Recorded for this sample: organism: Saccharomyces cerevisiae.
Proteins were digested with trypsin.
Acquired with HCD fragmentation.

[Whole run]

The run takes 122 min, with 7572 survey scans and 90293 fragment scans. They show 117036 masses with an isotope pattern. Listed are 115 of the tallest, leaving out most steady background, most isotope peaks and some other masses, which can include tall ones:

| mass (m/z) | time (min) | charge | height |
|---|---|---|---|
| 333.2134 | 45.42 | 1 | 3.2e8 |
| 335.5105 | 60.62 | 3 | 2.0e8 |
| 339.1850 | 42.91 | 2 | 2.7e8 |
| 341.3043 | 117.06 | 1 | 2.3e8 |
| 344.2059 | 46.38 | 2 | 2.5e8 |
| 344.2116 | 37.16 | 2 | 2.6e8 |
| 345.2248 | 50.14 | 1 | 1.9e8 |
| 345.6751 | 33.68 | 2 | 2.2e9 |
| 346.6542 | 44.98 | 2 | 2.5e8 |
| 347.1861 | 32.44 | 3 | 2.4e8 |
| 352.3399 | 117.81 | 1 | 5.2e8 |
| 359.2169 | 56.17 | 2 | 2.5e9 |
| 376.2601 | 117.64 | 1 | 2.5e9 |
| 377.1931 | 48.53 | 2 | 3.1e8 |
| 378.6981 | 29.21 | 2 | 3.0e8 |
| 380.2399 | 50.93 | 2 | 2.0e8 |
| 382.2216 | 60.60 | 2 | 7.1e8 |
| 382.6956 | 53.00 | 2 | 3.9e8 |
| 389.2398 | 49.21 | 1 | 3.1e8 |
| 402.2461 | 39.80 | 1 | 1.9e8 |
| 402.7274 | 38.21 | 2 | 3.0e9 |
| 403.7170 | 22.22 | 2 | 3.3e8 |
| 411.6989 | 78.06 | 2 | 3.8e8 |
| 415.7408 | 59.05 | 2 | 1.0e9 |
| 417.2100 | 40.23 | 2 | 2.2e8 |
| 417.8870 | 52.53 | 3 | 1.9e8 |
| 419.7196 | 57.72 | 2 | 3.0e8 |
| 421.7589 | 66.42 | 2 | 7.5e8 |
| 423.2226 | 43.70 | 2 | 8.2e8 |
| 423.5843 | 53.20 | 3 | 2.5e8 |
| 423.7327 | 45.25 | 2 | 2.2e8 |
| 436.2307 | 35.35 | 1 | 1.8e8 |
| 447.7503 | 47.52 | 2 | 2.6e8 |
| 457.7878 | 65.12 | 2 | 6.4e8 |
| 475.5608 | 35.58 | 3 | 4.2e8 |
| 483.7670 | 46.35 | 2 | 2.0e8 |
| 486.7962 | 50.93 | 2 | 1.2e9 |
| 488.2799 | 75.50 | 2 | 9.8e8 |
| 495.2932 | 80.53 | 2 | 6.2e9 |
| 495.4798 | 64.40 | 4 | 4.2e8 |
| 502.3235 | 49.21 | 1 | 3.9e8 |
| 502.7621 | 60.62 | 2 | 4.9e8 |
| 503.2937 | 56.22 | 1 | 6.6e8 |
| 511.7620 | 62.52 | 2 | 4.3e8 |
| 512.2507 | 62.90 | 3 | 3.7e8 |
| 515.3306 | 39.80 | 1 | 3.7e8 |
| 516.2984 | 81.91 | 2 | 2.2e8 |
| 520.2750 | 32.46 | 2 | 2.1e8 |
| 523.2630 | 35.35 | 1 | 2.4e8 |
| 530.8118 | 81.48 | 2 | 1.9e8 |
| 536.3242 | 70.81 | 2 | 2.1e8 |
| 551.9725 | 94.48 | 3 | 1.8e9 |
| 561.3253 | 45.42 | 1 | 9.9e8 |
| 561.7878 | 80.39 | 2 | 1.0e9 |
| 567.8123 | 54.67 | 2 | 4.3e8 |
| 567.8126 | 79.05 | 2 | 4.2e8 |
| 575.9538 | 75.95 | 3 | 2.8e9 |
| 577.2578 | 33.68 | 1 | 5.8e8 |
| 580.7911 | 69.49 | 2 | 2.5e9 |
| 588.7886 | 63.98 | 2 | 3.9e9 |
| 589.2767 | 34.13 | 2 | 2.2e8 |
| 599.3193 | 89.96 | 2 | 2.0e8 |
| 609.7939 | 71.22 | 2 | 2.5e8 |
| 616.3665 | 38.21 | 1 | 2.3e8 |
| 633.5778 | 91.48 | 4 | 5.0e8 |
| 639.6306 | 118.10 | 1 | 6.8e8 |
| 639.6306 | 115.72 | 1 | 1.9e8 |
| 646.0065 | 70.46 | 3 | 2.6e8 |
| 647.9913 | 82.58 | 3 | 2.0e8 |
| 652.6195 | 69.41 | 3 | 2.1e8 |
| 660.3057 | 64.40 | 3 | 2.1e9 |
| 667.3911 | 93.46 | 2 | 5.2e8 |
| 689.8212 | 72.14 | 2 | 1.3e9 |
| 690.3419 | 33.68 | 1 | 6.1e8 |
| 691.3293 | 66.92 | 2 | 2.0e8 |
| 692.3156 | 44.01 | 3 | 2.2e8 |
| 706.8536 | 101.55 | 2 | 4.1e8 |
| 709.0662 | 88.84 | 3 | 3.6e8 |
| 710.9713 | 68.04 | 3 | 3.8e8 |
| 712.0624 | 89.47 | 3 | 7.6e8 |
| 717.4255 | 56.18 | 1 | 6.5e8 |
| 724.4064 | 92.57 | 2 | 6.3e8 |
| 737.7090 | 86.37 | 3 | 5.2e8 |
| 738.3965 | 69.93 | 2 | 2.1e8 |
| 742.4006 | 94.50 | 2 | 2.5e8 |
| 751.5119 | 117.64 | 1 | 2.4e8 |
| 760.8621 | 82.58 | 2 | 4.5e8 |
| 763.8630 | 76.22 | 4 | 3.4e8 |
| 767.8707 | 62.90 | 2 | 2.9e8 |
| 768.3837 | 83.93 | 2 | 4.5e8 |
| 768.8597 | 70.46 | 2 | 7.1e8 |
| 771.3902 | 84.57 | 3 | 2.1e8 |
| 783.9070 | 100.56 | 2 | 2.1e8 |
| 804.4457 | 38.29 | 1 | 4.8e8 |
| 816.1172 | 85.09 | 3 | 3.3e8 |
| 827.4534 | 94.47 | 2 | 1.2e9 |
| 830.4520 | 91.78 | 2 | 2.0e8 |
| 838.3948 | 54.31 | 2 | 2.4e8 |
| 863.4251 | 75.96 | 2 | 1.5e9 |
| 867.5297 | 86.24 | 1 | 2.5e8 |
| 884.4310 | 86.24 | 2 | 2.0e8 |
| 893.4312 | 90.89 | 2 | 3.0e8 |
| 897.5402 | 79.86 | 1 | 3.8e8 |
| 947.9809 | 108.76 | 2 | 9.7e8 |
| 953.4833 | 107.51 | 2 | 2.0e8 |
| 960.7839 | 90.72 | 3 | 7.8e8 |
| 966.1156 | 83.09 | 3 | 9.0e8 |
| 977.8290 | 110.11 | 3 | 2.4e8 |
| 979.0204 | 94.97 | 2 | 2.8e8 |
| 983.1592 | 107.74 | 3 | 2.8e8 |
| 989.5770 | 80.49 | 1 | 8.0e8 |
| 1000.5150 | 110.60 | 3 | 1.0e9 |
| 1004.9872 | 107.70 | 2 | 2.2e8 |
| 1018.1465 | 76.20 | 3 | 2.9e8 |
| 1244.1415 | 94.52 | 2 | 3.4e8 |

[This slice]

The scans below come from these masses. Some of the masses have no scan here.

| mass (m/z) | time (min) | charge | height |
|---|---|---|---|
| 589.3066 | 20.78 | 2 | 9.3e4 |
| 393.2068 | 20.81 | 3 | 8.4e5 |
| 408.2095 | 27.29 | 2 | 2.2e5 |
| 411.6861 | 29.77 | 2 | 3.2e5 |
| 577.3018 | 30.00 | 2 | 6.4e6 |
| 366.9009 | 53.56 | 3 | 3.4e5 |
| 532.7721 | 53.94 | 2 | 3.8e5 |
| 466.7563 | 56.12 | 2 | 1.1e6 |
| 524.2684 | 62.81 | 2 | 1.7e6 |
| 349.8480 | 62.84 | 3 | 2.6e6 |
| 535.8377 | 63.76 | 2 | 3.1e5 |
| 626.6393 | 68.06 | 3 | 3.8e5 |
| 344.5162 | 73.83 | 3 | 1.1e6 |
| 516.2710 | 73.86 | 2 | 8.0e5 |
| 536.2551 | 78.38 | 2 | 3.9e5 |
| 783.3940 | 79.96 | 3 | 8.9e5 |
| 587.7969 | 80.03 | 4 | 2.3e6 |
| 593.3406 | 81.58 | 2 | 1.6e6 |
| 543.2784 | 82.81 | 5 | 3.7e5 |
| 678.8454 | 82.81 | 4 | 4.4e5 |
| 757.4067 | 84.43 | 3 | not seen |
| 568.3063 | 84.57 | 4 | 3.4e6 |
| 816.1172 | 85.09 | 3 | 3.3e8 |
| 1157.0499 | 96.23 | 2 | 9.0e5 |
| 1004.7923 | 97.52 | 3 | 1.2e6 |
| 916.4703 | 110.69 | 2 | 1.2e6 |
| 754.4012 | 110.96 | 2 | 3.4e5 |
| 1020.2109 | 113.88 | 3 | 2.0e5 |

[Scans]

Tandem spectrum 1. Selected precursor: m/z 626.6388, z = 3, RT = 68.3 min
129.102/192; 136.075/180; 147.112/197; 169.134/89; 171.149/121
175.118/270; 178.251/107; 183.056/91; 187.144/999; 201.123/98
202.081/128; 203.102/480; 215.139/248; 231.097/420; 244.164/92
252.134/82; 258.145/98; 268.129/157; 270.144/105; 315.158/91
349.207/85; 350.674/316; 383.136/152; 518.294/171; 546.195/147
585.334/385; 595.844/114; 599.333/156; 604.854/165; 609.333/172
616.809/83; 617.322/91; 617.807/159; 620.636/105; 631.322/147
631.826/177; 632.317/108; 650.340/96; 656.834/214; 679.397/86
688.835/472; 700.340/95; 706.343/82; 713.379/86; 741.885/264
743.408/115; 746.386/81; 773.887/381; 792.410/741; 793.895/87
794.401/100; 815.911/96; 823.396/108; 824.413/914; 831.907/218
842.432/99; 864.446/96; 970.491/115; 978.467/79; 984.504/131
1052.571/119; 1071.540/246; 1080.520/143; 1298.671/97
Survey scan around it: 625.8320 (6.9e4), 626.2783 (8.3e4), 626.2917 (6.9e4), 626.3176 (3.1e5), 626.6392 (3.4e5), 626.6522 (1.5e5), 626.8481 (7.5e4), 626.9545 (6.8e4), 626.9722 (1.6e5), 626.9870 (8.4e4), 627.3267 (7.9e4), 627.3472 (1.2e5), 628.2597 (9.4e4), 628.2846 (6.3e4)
Fragment ions:
y1 175.12
a2 203.10
b2 231.10
parent-H2O^3 620.64
y10^2 631.32
y10^2 iso1 631.83
y11-CH4SO^2 656.83
y11^2 688.84
y13-CH4SO^2 741.89
y13^2 773.89
y14-CH4SO^2 792.41
y14^2 824.41
Match: TETGIDLENDRM(ox)AIQR, probability 90%

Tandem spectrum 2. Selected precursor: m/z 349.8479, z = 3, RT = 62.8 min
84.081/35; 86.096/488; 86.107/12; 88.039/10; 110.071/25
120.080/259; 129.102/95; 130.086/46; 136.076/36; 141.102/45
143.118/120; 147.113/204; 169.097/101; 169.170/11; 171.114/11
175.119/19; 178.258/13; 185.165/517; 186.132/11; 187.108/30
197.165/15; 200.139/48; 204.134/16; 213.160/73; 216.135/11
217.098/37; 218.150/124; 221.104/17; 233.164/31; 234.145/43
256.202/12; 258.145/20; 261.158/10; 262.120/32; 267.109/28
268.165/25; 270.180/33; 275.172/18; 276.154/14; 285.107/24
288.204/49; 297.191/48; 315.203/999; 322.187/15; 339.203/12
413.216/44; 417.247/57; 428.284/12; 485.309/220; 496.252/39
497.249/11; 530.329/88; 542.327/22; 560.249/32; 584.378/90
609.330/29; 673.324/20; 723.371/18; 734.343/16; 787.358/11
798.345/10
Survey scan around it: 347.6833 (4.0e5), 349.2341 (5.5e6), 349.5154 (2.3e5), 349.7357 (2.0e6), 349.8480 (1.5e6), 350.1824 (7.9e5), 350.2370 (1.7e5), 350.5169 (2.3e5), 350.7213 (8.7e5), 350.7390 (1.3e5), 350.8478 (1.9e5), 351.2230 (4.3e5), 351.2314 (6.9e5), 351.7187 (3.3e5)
Fragment ions:
imm K-NH3 84.08
imm L/I 86.10
imm H 110.07
imm F 120.08
y1-H2O 129.10
y1-NH3 130.09
y1 147.11
a2 233.16
y2-H2O 258.15
b2 261.16
y2 276.15
y3 413.22
y4-CH4SO 496.25
y4 560.25
y5-CH4SO 609.33
y5 673.32
y6-CH4SO 723.37
Match: LFNIM(ox)HEK, probability 99%

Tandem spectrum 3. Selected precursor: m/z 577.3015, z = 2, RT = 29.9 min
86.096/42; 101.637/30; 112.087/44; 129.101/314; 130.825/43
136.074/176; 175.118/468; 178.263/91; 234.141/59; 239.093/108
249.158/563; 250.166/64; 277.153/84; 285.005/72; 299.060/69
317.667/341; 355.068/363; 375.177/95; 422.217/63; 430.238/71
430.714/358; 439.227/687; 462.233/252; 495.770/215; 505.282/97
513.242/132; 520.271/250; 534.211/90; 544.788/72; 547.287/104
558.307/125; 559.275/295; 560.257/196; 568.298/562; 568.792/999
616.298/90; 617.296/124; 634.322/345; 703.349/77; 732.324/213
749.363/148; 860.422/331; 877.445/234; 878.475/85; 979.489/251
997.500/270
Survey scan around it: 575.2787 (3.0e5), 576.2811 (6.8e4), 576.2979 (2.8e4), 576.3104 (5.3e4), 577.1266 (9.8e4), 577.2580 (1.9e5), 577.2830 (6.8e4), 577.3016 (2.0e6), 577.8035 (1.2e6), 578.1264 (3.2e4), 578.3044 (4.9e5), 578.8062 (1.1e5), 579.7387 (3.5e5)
Fragment ions:
imm L/I 86.10
imm R-NH3 112.09
imm Y 136.07
y1 175.12
a2 249.16
b2 277.15
y5^2 317.67
y6^2 375.18
y7-NH3^2 430.71
y7^2 439.23
y8^2 495.77
y4 505.28
b4 520.27
parent-H2O^2 568.30
parent-NH3^2 568.79
y5-NH3 617.30
y5 634.32
y6-NH3 732.32
y6 749.36
y7-NH3 860.42
y7 877.45
b8 979.49
Match: YIKDESSRR, probability 99%

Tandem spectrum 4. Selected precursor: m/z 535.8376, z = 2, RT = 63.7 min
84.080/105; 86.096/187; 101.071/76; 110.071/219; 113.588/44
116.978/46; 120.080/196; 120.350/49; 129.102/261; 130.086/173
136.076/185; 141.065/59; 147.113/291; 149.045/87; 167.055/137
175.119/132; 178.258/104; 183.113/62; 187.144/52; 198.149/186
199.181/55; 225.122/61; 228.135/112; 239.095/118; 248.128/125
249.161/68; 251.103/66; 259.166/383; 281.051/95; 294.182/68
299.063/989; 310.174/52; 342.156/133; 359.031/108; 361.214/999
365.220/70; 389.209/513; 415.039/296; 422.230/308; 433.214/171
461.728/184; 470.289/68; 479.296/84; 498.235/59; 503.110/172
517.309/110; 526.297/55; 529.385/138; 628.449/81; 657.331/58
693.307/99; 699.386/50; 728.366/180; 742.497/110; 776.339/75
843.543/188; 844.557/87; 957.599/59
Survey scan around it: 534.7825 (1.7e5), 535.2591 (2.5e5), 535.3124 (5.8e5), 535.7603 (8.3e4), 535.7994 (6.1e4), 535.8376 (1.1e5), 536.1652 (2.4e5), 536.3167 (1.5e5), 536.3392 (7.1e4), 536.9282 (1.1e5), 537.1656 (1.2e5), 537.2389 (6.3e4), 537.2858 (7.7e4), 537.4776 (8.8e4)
Fragment ions:
imm K-NH3 84.08
imm L/I 86.10
y1 175.12
b2 228.14
y8-H2O^2 470.29
y8^2 479.30
y4 529.39
y5 628.45
y6 742.50
y7 843.54
y8 957.60
Match: LNTNVILKR, probability 90%

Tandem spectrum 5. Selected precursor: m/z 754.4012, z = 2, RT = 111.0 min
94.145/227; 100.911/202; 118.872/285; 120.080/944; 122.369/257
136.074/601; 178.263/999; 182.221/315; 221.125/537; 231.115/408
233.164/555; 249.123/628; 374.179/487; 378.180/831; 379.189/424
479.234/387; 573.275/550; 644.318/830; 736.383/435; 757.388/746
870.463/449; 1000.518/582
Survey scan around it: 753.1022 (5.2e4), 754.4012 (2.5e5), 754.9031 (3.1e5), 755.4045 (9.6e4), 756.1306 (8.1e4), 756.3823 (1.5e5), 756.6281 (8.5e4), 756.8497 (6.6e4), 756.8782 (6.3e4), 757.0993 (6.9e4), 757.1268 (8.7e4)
Fragment ions:
imm F 120.08
a2 221.13
b2-H2O 231.12
b2 249.12
y3 374.18
b3-H2O 378.18
y5 573.28
y6 644.32
y7 757.39
Match: FTFLEILAAQHAF, probability 90%

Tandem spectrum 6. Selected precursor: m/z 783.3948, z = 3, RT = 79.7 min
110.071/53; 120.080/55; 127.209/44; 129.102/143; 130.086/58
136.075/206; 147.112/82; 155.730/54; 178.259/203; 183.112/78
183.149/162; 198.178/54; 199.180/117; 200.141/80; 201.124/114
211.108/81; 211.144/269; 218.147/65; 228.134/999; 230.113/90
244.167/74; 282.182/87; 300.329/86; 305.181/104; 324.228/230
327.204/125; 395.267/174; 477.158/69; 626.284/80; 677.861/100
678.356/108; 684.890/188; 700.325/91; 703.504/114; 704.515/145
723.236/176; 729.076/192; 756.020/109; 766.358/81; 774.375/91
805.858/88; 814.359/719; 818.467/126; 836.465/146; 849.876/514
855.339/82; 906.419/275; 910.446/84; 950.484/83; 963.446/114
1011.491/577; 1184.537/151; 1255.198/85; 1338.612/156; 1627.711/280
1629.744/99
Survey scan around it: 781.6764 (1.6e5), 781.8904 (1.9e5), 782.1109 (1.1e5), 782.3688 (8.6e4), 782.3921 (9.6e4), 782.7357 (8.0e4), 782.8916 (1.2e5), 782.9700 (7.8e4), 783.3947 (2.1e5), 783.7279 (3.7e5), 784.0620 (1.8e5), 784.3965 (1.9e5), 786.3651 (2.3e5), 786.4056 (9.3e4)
Fragment ions:
imm H 110.07
y1-H2O 129.10
y1-NH3 130.09
y1 147.11
PL-CO internal 183.15
a2 200.14
b2-NH3 211.11
PL internal 211.14
b2 228.13
LAP internal 282.18
y3 305.18
PLL internal 324.23
b3 327.20
PLLA internal 395.27
y15^2 814.36
y16^2 849.88
y17^2 906.42
b17^2 910.45
y19^2 1011.49
y11 1184.54
y15 1627.71
Match: LNVPLLAPMSQSNTHESSHASK, probability 90%

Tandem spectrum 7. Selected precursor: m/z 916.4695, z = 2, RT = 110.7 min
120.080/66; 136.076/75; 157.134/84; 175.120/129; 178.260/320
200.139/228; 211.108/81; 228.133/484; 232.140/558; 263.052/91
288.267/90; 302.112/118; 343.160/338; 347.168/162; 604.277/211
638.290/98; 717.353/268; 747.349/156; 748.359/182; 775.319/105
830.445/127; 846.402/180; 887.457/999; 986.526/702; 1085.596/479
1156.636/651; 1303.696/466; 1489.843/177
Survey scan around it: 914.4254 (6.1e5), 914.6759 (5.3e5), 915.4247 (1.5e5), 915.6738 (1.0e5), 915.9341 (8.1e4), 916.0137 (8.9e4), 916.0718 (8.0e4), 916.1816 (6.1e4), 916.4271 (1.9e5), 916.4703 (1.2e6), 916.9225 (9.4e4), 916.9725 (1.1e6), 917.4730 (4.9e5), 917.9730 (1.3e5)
Fragment ions:
imm F 120.08
y1 175.12
a2 200.14
b2-NH3 211.11
b2 228.13
y2 232.14
DW internal 302.11
b3 343.16
y3 347.17
y5 604.28
y6 717.35
b6 747.35
y7 830.45
b7 846.40
y8 887.46
y9 986.53
y10 1085.60
y11 1156.64
y12 1303.70
Match: NLDWFAVVGILQEN(deam)GR, probability 99%

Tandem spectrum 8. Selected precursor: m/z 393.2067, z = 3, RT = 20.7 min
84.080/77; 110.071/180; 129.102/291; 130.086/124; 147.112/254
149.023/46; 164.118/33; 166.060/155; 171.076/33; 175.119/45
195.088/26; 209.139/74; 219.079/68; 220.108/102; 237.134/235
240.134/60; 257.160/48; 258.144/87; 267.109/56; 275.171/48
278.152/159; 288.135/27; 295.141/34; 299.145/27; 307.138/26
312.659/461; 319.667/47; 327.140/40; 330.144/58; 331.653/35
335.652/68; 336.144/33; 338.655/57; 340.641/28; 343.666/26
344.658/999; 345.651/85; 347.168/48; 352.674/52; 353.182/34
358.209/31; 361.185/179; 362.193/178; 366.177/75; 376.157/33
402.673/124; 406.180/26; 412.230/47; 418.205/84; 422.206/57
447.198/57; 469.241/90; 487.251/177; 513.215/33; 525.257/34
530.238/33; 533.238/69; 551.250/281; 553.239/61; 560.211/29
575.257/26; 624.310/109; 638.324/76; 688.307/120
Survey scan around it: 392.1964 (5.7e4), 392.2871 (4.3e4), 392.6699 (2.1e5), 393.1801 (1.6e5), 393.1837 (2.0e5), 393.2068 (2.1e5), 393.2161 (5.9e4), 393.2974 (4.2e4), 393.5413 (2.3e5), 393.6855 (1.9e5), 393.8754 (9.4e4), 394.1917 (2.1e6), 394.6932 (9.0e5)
Fragment ions:
imm K-NH3 84.08
imm H 110.07
y1-H2O 129.10
y1-NH3 130.09
y1 147.11
b2 195.09
b6^2 345.65
b7^2 402.67
b4-H2O 406.18
b5 553.24
Match: HGQTEHNVKK, probability 90%

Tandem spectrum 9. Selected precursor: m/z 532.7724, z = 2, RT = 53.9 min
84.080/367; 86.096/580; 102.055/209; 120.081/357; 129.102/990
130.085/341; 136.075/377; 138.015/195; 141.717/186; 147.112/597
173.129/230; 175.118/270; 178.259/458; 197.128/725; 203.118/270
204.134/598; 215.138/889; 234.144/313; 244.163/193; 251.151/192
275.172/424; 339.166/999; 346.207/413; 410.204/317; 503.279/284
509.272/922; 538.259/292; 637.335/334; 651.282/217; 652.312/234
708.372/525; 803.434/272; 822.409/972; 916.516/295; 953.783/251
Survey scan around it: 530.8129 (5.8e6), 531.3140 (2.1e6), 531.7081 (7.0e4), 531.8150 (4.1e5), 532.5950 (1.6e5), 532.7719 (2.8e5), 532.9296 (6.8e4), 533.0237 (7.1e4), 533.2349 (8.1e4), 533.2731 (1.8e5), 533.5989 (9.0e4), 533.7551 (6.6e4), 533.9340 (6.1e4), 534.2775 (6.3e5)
Fragment ions:
imm K-NH3 84.08
imm L/I 86.10
a1 102.06
y1-H2O 129.10
y1-NH3 130.09
imm Y 136.08
y1 147.11
y2 204.13
a2 215.14
y3 275.17
b3-H2O 339.17
y4 346.21
b4-H2O 410.20
y5 509.27
b5-H2O 538.26
y6 637.34
y7 708.37
y8 822.41
Match: ELNAQYAAGK, probability 99%

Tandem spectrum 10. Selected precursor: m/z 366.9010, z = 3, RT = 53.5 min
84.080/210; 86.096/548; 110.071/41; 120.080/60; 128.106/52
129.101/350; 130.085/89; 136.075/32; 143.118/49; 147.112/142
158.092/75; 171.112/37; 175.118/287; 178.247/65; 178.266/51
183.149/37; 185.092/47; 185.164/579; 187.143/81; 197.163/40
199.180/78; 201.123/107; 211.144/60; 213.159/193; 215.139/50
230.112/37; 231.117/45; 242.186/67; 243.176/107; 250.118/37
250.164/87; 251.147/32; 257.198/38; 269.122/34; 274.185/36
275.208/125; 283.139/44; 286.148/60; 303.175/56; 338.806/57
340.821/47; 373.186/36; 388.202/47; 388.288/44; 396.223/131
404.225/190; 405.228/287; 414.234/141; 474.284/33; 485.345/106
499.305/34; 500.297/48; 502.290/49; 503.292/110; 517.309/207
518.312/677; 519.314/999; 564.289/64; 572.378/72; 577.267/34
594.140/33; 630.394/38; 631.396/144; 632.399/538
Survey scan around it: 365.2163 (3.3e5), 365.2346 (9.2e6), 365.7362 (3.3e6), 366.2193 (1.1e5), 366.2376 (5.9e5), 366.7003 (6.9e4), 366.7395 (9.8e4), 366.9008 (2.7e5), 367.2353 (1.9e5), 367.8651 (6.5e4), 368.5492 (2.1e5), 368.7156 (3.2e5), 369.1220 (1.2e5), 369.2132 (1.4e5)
Fragment ions:
imm K-NH3 84.08
imm L/I 86.10
y1-H2O 129.10
y1-NH3 130.09
y1 147.11
y4^2 243.18
y2-H2O 257.20
y2 275.21
b3-H2O 283.14
y3 388.29
b4-H2O 396.22
b4 414.23
y4 485.35
y5 572.38
Match: GDKLISPLKK, probability 99%

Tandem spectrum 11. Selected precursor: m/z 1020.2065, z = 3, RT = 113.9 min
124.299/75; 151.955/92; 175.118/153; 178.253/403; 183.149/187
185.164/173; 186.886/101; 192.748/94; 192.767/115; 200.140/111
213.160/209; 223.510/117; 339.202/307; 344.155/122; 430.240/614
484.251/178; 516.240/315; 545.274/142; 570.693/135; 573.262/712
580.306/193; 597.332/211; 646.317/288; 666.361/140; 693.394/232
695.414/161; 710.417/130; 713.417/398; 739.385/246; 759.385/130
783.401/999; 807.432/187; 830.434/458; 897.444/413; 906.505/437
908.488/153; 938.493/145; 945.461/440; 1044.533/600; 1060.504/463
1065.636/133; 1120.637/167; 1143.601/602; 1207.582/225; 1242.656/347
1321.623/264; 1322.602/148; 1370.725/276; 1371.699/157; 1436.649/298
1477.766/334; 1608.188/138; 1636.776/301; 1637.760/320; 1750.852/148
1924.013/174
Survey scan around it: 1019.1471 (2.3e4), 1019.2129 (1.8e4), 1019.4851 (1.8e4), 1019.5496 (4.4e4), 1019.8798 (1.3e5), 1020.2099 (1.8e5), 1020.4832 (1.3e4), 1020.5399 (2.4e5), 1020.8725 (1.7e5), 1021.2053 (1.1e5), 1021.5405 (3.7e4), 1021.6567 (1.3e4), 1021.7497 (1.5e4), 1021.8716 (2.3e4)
Fragment ions:
y1 175.12
a2 185.16
b2 213.16
y4 516.24
y5 573.26
b6-NH3 597.33
b7-H2O 695.41
b7 713.42
y7 783.40
y8 897.44
y9 1060.50
y10 1207.58
y11 1321.62
y24-NH3^2 1371.70
y12 1436.65
y14 1636.78
Match: IVSSINVPWTVLISLDNFYNPLGPEDR, probability 90%

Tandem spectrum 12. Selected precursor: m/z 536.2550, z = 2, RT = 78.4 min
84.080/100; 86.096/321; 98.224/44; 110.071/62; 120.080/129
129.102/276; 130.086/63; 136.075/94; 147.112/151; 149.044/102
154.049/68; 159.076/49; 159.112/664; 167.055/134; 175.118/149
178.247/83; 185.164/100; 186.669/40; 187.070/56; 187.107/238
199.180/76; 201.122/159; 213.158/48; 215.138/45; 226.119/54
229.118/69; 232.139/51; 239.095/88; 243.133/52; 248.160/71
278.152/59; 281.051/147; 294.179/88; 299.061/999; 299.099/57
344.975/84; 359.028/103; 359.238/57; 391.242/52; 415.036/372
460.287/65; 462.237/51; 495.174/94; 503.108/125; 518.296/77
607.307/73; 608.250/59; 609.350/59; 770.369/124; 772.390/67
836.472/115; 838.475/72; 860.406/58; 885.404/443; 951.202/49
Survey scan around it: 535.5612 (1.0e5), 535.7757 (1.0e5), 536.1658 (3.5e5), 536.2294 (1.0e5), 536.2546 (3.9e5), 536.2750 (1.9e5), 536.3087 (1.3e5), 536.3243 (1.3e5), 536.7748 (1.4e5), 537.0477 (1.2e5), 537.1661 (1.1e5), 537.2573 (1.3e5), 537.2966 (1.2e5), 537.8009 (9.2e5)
Fragment ions:
imm K-NH3 84.08
imm L/I 86.10
y1-H2O 129.10
y1-NH3 130.09
imm Y 136.08
y1 147.11
a2 159.11
b2 187.11
y2 278.15
y3 391.24
DYTD internal 495.17
y5 607.31
y6 770.37
y7 885.40
Match: SVDYTDIMK, probability 99%

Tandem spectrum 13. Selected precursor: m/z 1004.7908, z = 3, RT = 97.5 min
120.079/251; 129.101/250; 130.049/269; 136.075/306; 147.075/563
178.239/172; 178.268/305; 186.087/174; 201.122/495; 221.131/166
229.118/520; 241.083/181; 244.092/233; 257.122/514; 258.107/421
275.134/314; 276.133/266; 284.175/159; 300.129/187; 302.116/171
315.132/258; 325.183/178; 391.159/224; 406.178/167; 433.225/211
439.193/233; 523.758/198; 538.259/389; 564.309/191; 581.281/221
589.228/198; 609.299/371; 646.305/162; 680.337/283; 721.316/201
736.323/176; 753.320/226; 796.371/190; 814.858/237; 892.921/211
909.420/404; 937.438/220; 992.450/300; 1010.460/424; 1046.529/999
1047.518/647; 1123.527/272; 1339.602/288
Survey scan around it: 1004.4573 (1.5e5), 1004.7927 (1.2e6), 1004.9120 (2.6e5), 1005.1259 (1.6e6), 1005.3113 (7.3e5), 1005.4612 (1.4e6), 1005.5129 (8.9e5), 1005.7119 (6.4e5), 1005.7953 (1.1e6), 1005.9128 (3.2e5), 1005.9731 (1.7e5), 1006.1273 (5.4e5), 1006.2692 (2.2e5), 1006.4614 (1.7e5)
Fragment ions:
imm F 120.08
y1-NH3 130.05
imm Y 136.08
y1 147.08
y2-H2O 257.12
y2-NH3 258.11
y2 275.13
GNQ internal 300.13
NEF internal 391.16
b4 439.19
b5 538.26
b6 609.30
b7 680.34
y6 736.32
b9 909.42
b10-H2O 992.45
b10 1010.46
b11 1123.53
b13 1339.60
Match: VSDHVAANDTITDYGNQAIQYANEFQQ, probability 90%

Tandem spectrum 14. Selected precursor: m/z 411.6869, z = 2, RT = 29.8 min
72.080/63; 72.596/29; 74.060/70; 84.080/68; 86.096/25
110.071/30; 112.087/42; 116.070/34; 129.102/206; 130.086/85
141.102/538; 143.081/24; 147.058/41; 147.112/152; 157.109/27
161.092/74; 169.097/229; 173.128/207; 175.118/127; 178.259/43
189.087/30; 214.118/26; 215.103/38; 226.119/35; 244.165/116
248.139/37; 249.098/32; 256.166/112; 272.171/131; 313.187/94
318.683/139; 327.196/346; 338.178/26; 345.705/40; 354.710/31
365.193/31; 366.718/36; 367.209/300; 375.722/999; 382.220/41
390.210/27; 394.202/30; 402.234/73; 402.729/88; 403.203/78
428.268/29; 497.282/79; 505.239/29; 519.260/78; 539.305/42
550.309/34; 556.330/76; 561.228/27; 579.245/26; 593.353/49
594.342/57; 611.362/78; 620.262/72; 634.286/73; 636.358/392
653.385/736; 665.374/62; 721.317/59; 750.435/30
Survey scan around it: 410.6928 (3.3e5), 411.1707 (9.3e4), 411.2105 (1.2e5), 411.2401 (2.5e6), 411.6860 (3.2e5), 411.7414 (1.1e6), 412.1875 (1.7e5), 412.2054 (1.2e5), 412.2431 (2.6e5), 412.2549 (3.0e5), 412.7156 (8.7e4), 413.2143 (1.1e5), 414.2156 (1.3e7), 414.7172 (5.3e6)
Fragment ions:
a1 74.06
imm K-NH3 84.08
y1-H2O 129.10
y1-NH3 130.09
y1 147.11
a2 161.09
b2 189.09
y2 244.17
y4 519.26
y5 634.29
y6 721.32
Match: TSDTC[+71.0371]PK, probability 90%

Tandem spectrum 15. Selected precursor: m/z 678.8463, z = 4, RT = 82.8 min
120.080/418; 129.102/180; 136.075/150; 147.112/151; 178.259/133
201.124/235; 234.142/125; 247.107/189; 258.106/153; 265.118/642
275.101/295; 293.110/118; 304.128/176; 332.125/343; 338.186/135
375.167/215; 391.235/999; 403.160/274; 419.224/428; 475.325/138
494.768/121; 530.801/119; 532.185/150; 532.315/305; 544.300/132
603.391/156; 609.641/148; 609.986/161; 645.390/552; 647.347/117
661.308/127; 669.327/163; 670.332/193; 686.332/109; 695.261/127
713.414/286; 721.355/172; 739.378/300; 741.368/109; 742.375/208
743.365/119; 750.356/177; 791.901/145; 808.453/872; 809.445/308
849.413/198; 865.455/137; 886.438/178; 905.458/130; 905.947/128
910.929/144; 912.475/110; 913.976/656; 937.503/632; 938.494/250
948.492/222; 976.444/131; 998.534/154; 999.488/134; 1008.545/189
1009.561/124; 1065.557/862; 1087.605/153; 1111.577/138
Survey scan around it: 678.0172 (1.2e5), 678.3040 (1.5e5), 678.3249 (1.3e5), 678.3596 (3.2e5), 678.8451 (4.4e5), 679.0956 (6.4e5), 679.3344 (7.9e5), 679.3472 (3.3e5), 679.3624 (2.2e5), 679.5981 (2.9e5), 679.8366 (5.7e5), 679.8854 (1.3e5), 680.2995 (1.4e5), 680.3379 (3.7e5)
Fragment ions:
imm F 120.08
y1-H2O 129.10
y1 147.11
b2 201.12
b3 338.19
y4 475.33
y5 603.39
y15^3 609.64
b7-H2O 721.36
b7 739.38
y12^2 742.38
y13^2 791.90
y14^2 865.46
b8 886.44
y15-NH3^2 905.46
y15^2 913.98
Match: LSHLSSNFPFVHENEEELQSLKK, probability 90%
Probable co-eluting peptide: EYGAEYLINASK, 2+, precursor 679.33. Ions: y4 419.22, y6 645.39, y8 937.50, y9 1008.55, y10 1065.56

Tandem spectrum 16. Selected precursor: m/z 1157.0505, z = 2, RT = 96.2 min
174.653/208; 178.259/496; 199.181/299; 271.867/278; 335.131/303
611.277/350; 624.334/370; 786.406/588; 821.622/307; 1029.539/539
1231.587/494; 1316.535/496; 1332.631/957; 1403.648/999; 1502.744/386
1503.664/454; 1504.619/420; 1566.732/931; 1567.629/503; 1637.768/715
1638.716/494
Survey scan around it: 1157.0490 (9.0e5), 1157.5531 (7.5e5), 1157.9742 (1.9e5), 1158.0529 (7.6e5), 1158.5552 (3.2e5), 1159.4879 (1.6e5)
Fragment ions:
a2 199.18
y6 786.41
y11 1231.59
y12 1332.63
y14 1566.73
y15 1637.77
Match: IIDNGYAYATSDGSVYFDTLK, probability 90%

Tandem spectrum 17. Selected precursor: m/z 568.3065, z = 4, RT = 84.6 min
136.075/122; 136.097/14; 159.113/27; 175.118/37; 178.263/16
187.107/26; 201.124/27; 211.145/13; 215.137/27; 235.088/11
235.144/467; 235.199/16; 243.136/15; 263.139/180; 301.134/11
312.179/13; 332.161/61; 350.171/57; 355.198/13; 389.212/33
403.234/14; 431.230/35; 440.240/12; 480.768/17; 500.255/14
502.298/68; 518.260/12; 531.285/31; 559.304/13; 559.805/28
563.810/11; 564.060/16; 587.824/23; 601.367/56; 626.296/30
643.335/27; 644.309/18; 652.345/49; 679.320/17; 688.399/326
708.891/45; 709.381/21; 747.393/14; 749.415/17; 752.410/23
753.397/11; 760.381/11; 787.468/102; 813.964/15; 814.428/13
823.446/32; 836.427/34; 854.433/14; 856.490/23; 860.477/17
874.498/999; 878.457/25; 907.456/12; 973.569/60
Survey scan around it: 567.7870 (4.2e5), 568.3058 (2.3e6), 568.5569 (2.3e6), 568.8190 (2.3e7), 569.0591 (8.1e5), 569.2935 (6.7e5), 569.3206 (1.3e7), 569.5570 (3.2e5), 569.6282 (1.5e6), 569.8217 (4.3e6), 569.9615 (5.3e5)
Fragment ions:
imm Y 136.08
y1 175.12
a2 215.14
b2 243.14
y2 312.18
y3 440.24
y8^2 480.77
y9^2 531.29
parent-H2O^4 563.81
parent-NH3^4 564.06
y10^2 587.82
b5-H2O 626.30
y11-H2O^2 643.34
b5 644.31
y11^2 652.35
y12^2 708.89
y6 752.41
y14^2 813.96
y7 823.45
b7-H2O 836.43
b7 854.43
Match: EIYHTPLLELTHAAQLQHR, probability 99%

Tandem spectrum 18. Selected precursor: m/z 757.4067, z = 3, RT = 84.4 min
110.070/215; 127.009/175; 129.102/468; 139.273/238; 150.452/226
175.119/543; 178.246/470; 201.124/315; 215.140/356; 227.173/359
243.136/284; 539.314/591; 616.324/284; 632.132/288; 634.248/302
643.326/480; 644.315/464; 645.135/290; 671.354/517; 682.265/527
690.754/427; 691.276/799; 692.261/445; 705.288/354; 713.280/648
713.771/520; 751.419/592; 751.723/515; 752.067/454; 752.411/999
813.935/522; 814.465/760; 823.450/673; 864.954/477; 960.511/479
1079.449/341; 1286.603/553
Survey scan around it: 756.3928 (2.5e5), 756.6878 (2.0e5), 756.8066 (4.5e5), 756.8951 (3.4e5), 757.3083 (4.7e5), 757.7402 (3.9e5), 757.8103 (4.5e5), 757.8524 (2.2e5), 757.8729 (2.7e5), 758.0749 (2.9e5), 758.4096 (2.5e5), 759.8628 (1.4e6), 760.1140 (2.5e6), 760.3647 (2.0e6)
Same neutral mass as scan 17, at another charge and at about the same time. Recurring here: that scan's b2, b5, y1, y6 and y7.
Fragment ions:
imm H 110.07
y1 175.12
a2 215.14
b2 243.14
b5 644.32
parent-NH3^3 751.72
y6 752.41
y7 823.45
y8 960.51
Match: EIYHTPLLELTHAAQLQHR, probability 90%

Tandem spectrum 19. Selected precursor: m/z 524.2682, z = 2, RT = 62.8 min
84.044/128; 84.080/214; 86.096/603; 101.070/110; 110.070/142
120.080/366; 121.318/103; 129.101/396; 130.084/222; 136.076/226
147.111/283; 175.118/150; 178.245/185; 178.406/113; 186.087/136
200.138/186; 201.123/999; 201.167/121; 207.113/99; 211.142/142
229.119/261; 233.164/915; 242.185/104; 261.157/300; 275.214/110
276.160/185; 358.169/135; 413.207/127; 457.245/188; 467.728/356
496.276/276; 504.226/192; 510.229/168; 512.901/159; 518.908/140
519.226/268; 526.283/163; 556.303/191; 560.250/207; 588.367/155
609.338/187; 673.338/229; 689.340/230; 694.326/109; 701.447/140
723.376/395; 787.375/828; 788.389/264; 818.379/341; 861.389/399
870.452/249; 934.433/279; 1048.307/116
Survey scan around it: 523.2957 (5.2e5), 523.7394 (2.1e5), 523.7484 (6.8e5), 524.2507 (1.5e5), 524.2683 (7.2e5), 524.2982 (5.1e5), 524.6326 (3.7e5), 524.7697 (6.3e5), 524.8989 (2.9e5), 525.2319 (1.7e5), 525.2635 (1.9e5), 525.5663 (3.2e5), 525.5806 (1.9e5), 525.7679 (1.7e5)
The same neutral mass as scan 2, at another charge and at about the same time. Recurring here: scan 2's b2, y1, y2, y3, y4 and y5.
Fragment ions:
imm E-H2O 84.04
imm K-NH3 84.08
imm L/I 86.10
imm H 110.07
imm F 120.08
y1-H2O 129.10
y1-NH3 130.08
y1 147.11
a2 233.16
b2 261.16
y2 276.16
b3-NH3 358.17
y3 413.21
y7^2 467.73
y4 560.25
y5-CH4SO 609.34
y5 673.34
y6-CH4SO 723.38
y6 787.38
y7 934.43
Match: LFNIM(ox)HEK, probability 99%

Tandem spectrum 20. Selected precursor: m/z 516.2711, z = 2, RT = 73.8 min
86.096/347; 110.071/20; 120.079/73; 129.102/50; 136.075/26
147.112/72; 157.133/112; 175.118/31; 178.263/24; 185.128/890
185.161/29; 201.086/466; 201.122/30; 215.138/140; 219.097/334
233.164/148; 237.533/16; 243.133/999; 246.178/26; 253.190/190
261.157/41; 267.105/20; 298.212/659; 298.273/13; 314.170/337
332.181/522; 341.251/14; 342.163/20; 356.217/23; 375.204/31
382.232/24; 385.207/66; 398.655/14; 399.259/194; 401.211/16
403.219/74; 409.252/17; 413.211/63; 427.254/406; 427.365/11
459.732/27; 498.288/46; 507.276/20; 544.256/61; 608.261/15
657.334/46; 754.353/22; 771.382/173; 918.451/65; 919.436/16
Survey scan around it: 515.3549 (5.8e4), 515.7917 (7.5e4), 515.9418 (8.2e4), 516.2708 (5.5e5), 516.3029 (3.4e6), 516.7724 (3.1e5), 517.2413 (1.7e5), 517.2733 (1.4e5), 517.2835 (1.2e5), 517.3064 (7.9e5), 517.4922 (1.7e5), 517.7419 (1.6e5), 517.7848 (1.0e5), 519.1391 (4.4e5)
Compared with scan 19, the neutral mass is about 15.99 Da lighter. Recurring here: that scan's b2, y1 and y3. Moved by the same mass, divided by the ion's charge: scan 19's y4 to 544.26, y5 to 657.33, y6 to 771.38, y7 to 918.45, y7^2 to 459.73.
Fragment ions:
imm L/I 86.10
imm H 110.07
imm F 120.08
y1-H2O 129.10
y1 147.11
a2 233.16
b2 261.16
b3 375.20
y3 413.21
y7^2 459.73
parent-H2O^2 507.28
y4 544.26
y5 657.33
y6-NH3 754.35
y6 771.38
y7 918.45
Match: LFNIMHEK, probability 99%

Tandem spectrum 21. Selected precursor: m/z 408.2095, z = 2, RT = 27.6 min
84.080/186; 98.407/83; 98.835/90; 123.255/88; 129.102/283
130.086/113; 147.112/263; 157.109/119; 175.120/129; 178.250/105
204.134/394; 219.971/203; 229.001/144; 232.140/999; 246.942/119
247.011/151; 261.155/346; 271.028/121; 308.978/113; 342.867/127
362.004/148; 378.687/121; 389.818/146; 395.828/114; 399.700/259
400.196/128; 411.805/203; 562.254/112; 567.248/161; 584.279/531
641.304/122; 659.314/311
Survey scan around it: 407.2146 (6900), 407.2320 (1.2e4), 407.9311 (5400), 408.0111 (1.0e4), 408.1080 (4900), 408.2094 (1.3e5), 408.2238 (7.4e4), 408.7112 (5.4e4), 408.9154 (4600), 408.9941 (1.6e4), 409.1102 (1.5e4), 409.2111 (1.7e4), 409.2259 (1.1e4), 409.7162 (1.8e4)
Fragment ions:
y1-H2O 157.11
y1 175.12
y2 232.14
parent-NH3^2 399.70
y5 562.25
b5-NH3 567.25
b5 584.28
b6 641.30
y6 659.31
Match: RPSQDGR, probability 95%

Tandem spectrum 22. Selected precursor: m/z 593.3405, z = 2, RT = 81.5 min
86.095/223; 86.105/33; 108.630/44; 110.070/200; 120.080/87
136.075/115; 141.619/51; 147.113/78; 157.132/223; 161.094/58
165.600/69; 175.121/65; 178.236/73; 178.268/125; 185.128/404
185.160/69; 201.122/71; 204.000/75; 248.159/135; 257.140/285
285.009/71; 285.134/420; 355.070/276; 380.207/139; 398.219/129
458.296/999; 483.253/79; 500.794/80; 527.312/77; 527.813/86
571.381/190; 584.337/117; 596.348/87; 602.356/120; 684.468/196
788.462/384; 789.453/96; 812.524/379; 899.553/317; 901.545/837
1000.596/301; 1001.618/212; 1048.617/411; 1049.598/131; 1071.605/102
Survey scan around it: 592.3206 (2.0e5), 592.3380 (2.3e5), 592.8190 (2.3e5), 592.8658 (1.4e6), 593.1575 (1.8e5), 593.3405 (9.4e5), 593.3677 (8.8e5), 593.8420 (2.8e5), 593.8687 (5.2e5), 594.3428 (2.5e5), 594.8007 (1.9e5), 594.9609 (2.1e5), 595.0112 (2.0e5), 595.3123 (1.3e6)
Fragment ions:
imm L/I 86.10
imm H 110.07
imm F 120.08
y1 175.12
a2 257.14
b2 285.13
b3-H2O 380.21
b3 398.22
parent-H2O^2 584.34
y5 602.36
y7 788.46
y8 901.55
y9 1048.62
Match: HFISVILNSR, probability 99%

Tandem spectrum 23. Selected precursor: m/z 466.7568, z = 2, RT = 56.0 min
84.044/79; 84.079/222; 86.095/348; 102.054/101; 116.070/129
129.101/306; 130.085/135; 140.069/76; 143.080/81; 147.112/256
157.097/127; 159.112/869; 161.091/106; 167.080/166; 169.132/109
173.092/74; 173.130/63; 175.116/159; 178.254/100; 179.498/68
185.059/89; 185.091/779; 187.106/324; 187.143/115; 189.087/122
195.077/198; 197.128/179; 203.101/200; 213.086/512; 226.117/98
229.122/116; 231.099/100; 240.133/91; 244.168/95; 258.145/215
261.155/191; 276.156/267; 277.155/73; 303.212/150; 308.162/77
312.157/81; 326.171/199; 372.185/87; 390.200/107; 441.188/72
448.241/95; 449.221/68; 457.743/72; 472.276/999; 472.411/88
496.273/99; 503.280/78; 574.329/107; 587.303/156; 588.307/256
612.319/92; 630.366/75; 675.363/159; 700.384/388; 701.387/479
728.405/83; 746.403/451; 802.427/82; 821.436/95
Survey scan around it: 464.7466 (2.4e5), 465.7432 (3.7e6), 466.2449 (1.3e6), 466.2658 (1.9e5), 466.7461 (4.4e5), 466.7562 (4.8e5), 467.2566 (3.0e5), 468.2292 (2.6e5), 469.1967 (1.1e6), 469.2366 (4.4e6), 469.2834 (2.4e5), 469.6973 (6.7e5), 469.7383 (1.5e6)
Fragment ions:
imm E-H2O 84.04
imm K-NH3 84.08
imm L/I 86.10
imm E 102.05
y1-H2O 129.10
y1-NH3 130.09
y1 147.11
a2 159.11
b2 187.11
b3-H2O 240.13
b3 258.15
y2 261.16
y3-H2O 372.19
y3 390.20
parent-H2O^2 457.74
y4 503.28
y6 675.36
y7-H2O 728.41
y7 746.40
Match: SVATAIENK, probability 99%

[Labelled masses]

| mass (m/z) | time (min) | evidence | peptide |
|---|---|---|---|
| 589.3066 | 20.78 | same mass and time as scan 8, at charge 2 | HGQTEHNVKK |
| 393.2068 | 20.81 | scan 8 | HGQTEHNVKK |
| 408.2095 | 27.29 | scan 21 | RPSQDGR |
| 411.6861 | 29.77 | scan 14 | TSDTC[+71.0371]PK |
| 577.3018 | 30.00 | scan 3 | YIKDESSRR |
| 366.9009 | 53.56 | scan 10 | GDKLISPLKK |
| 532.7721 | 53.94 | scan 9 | ELNAQYAAGK |
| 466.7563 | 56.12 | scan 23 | SVATAIENK |
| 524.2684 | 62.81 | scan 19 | LFNIM(ox)HEK |
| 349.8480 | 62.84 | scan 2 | LFNIM(ox)HEK |
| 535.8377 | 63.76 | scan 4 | LNTNVILKR |
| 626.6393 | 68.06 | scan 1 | TETGIDLENDRM(ox)AIQR |
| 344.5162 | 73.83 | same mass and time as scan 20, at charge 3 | LFNIMHEK |
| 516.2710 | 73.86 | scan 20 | LFNIMHEK |
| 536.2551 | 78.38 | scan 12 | SVDYTDIMK |
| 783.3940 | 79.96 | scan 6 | LNVPLLAPMSQSNTHESSHASK |
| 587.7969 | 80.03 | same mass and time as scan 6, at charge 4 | LNVPLLAPMSQSNTHESSHASK |
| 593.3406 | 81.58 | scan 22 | HFISVILNSR |
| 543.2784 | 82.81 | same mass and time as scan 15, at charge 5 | LSHLSSNFPFVHENEEELQSLKK |
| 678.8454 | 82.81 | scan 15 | LSHLSSNFPFVHENEEELQSLKK |
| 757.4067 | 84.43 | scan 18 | EIYHTPLLELTHAAQLQHR |
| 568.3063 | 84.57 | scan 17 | EIYHTPLLELTHAAQLQHR |
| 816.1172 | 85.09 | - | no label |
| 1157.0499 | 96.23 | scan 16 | IIDNGYAYATSDGSVYFDTLK |
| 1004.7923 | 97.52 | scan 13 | VSDHVAANDTITDYGNQAIQYANEFQQ |
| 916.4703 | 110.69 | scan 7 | NLDWFAVVGILQEN(deam)GR |
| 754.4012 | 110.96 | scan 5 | FTFLEILAAQHAF |
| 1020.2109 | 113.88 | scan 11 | IVSSINVPWTVLISLDNFYNPLGPEDR |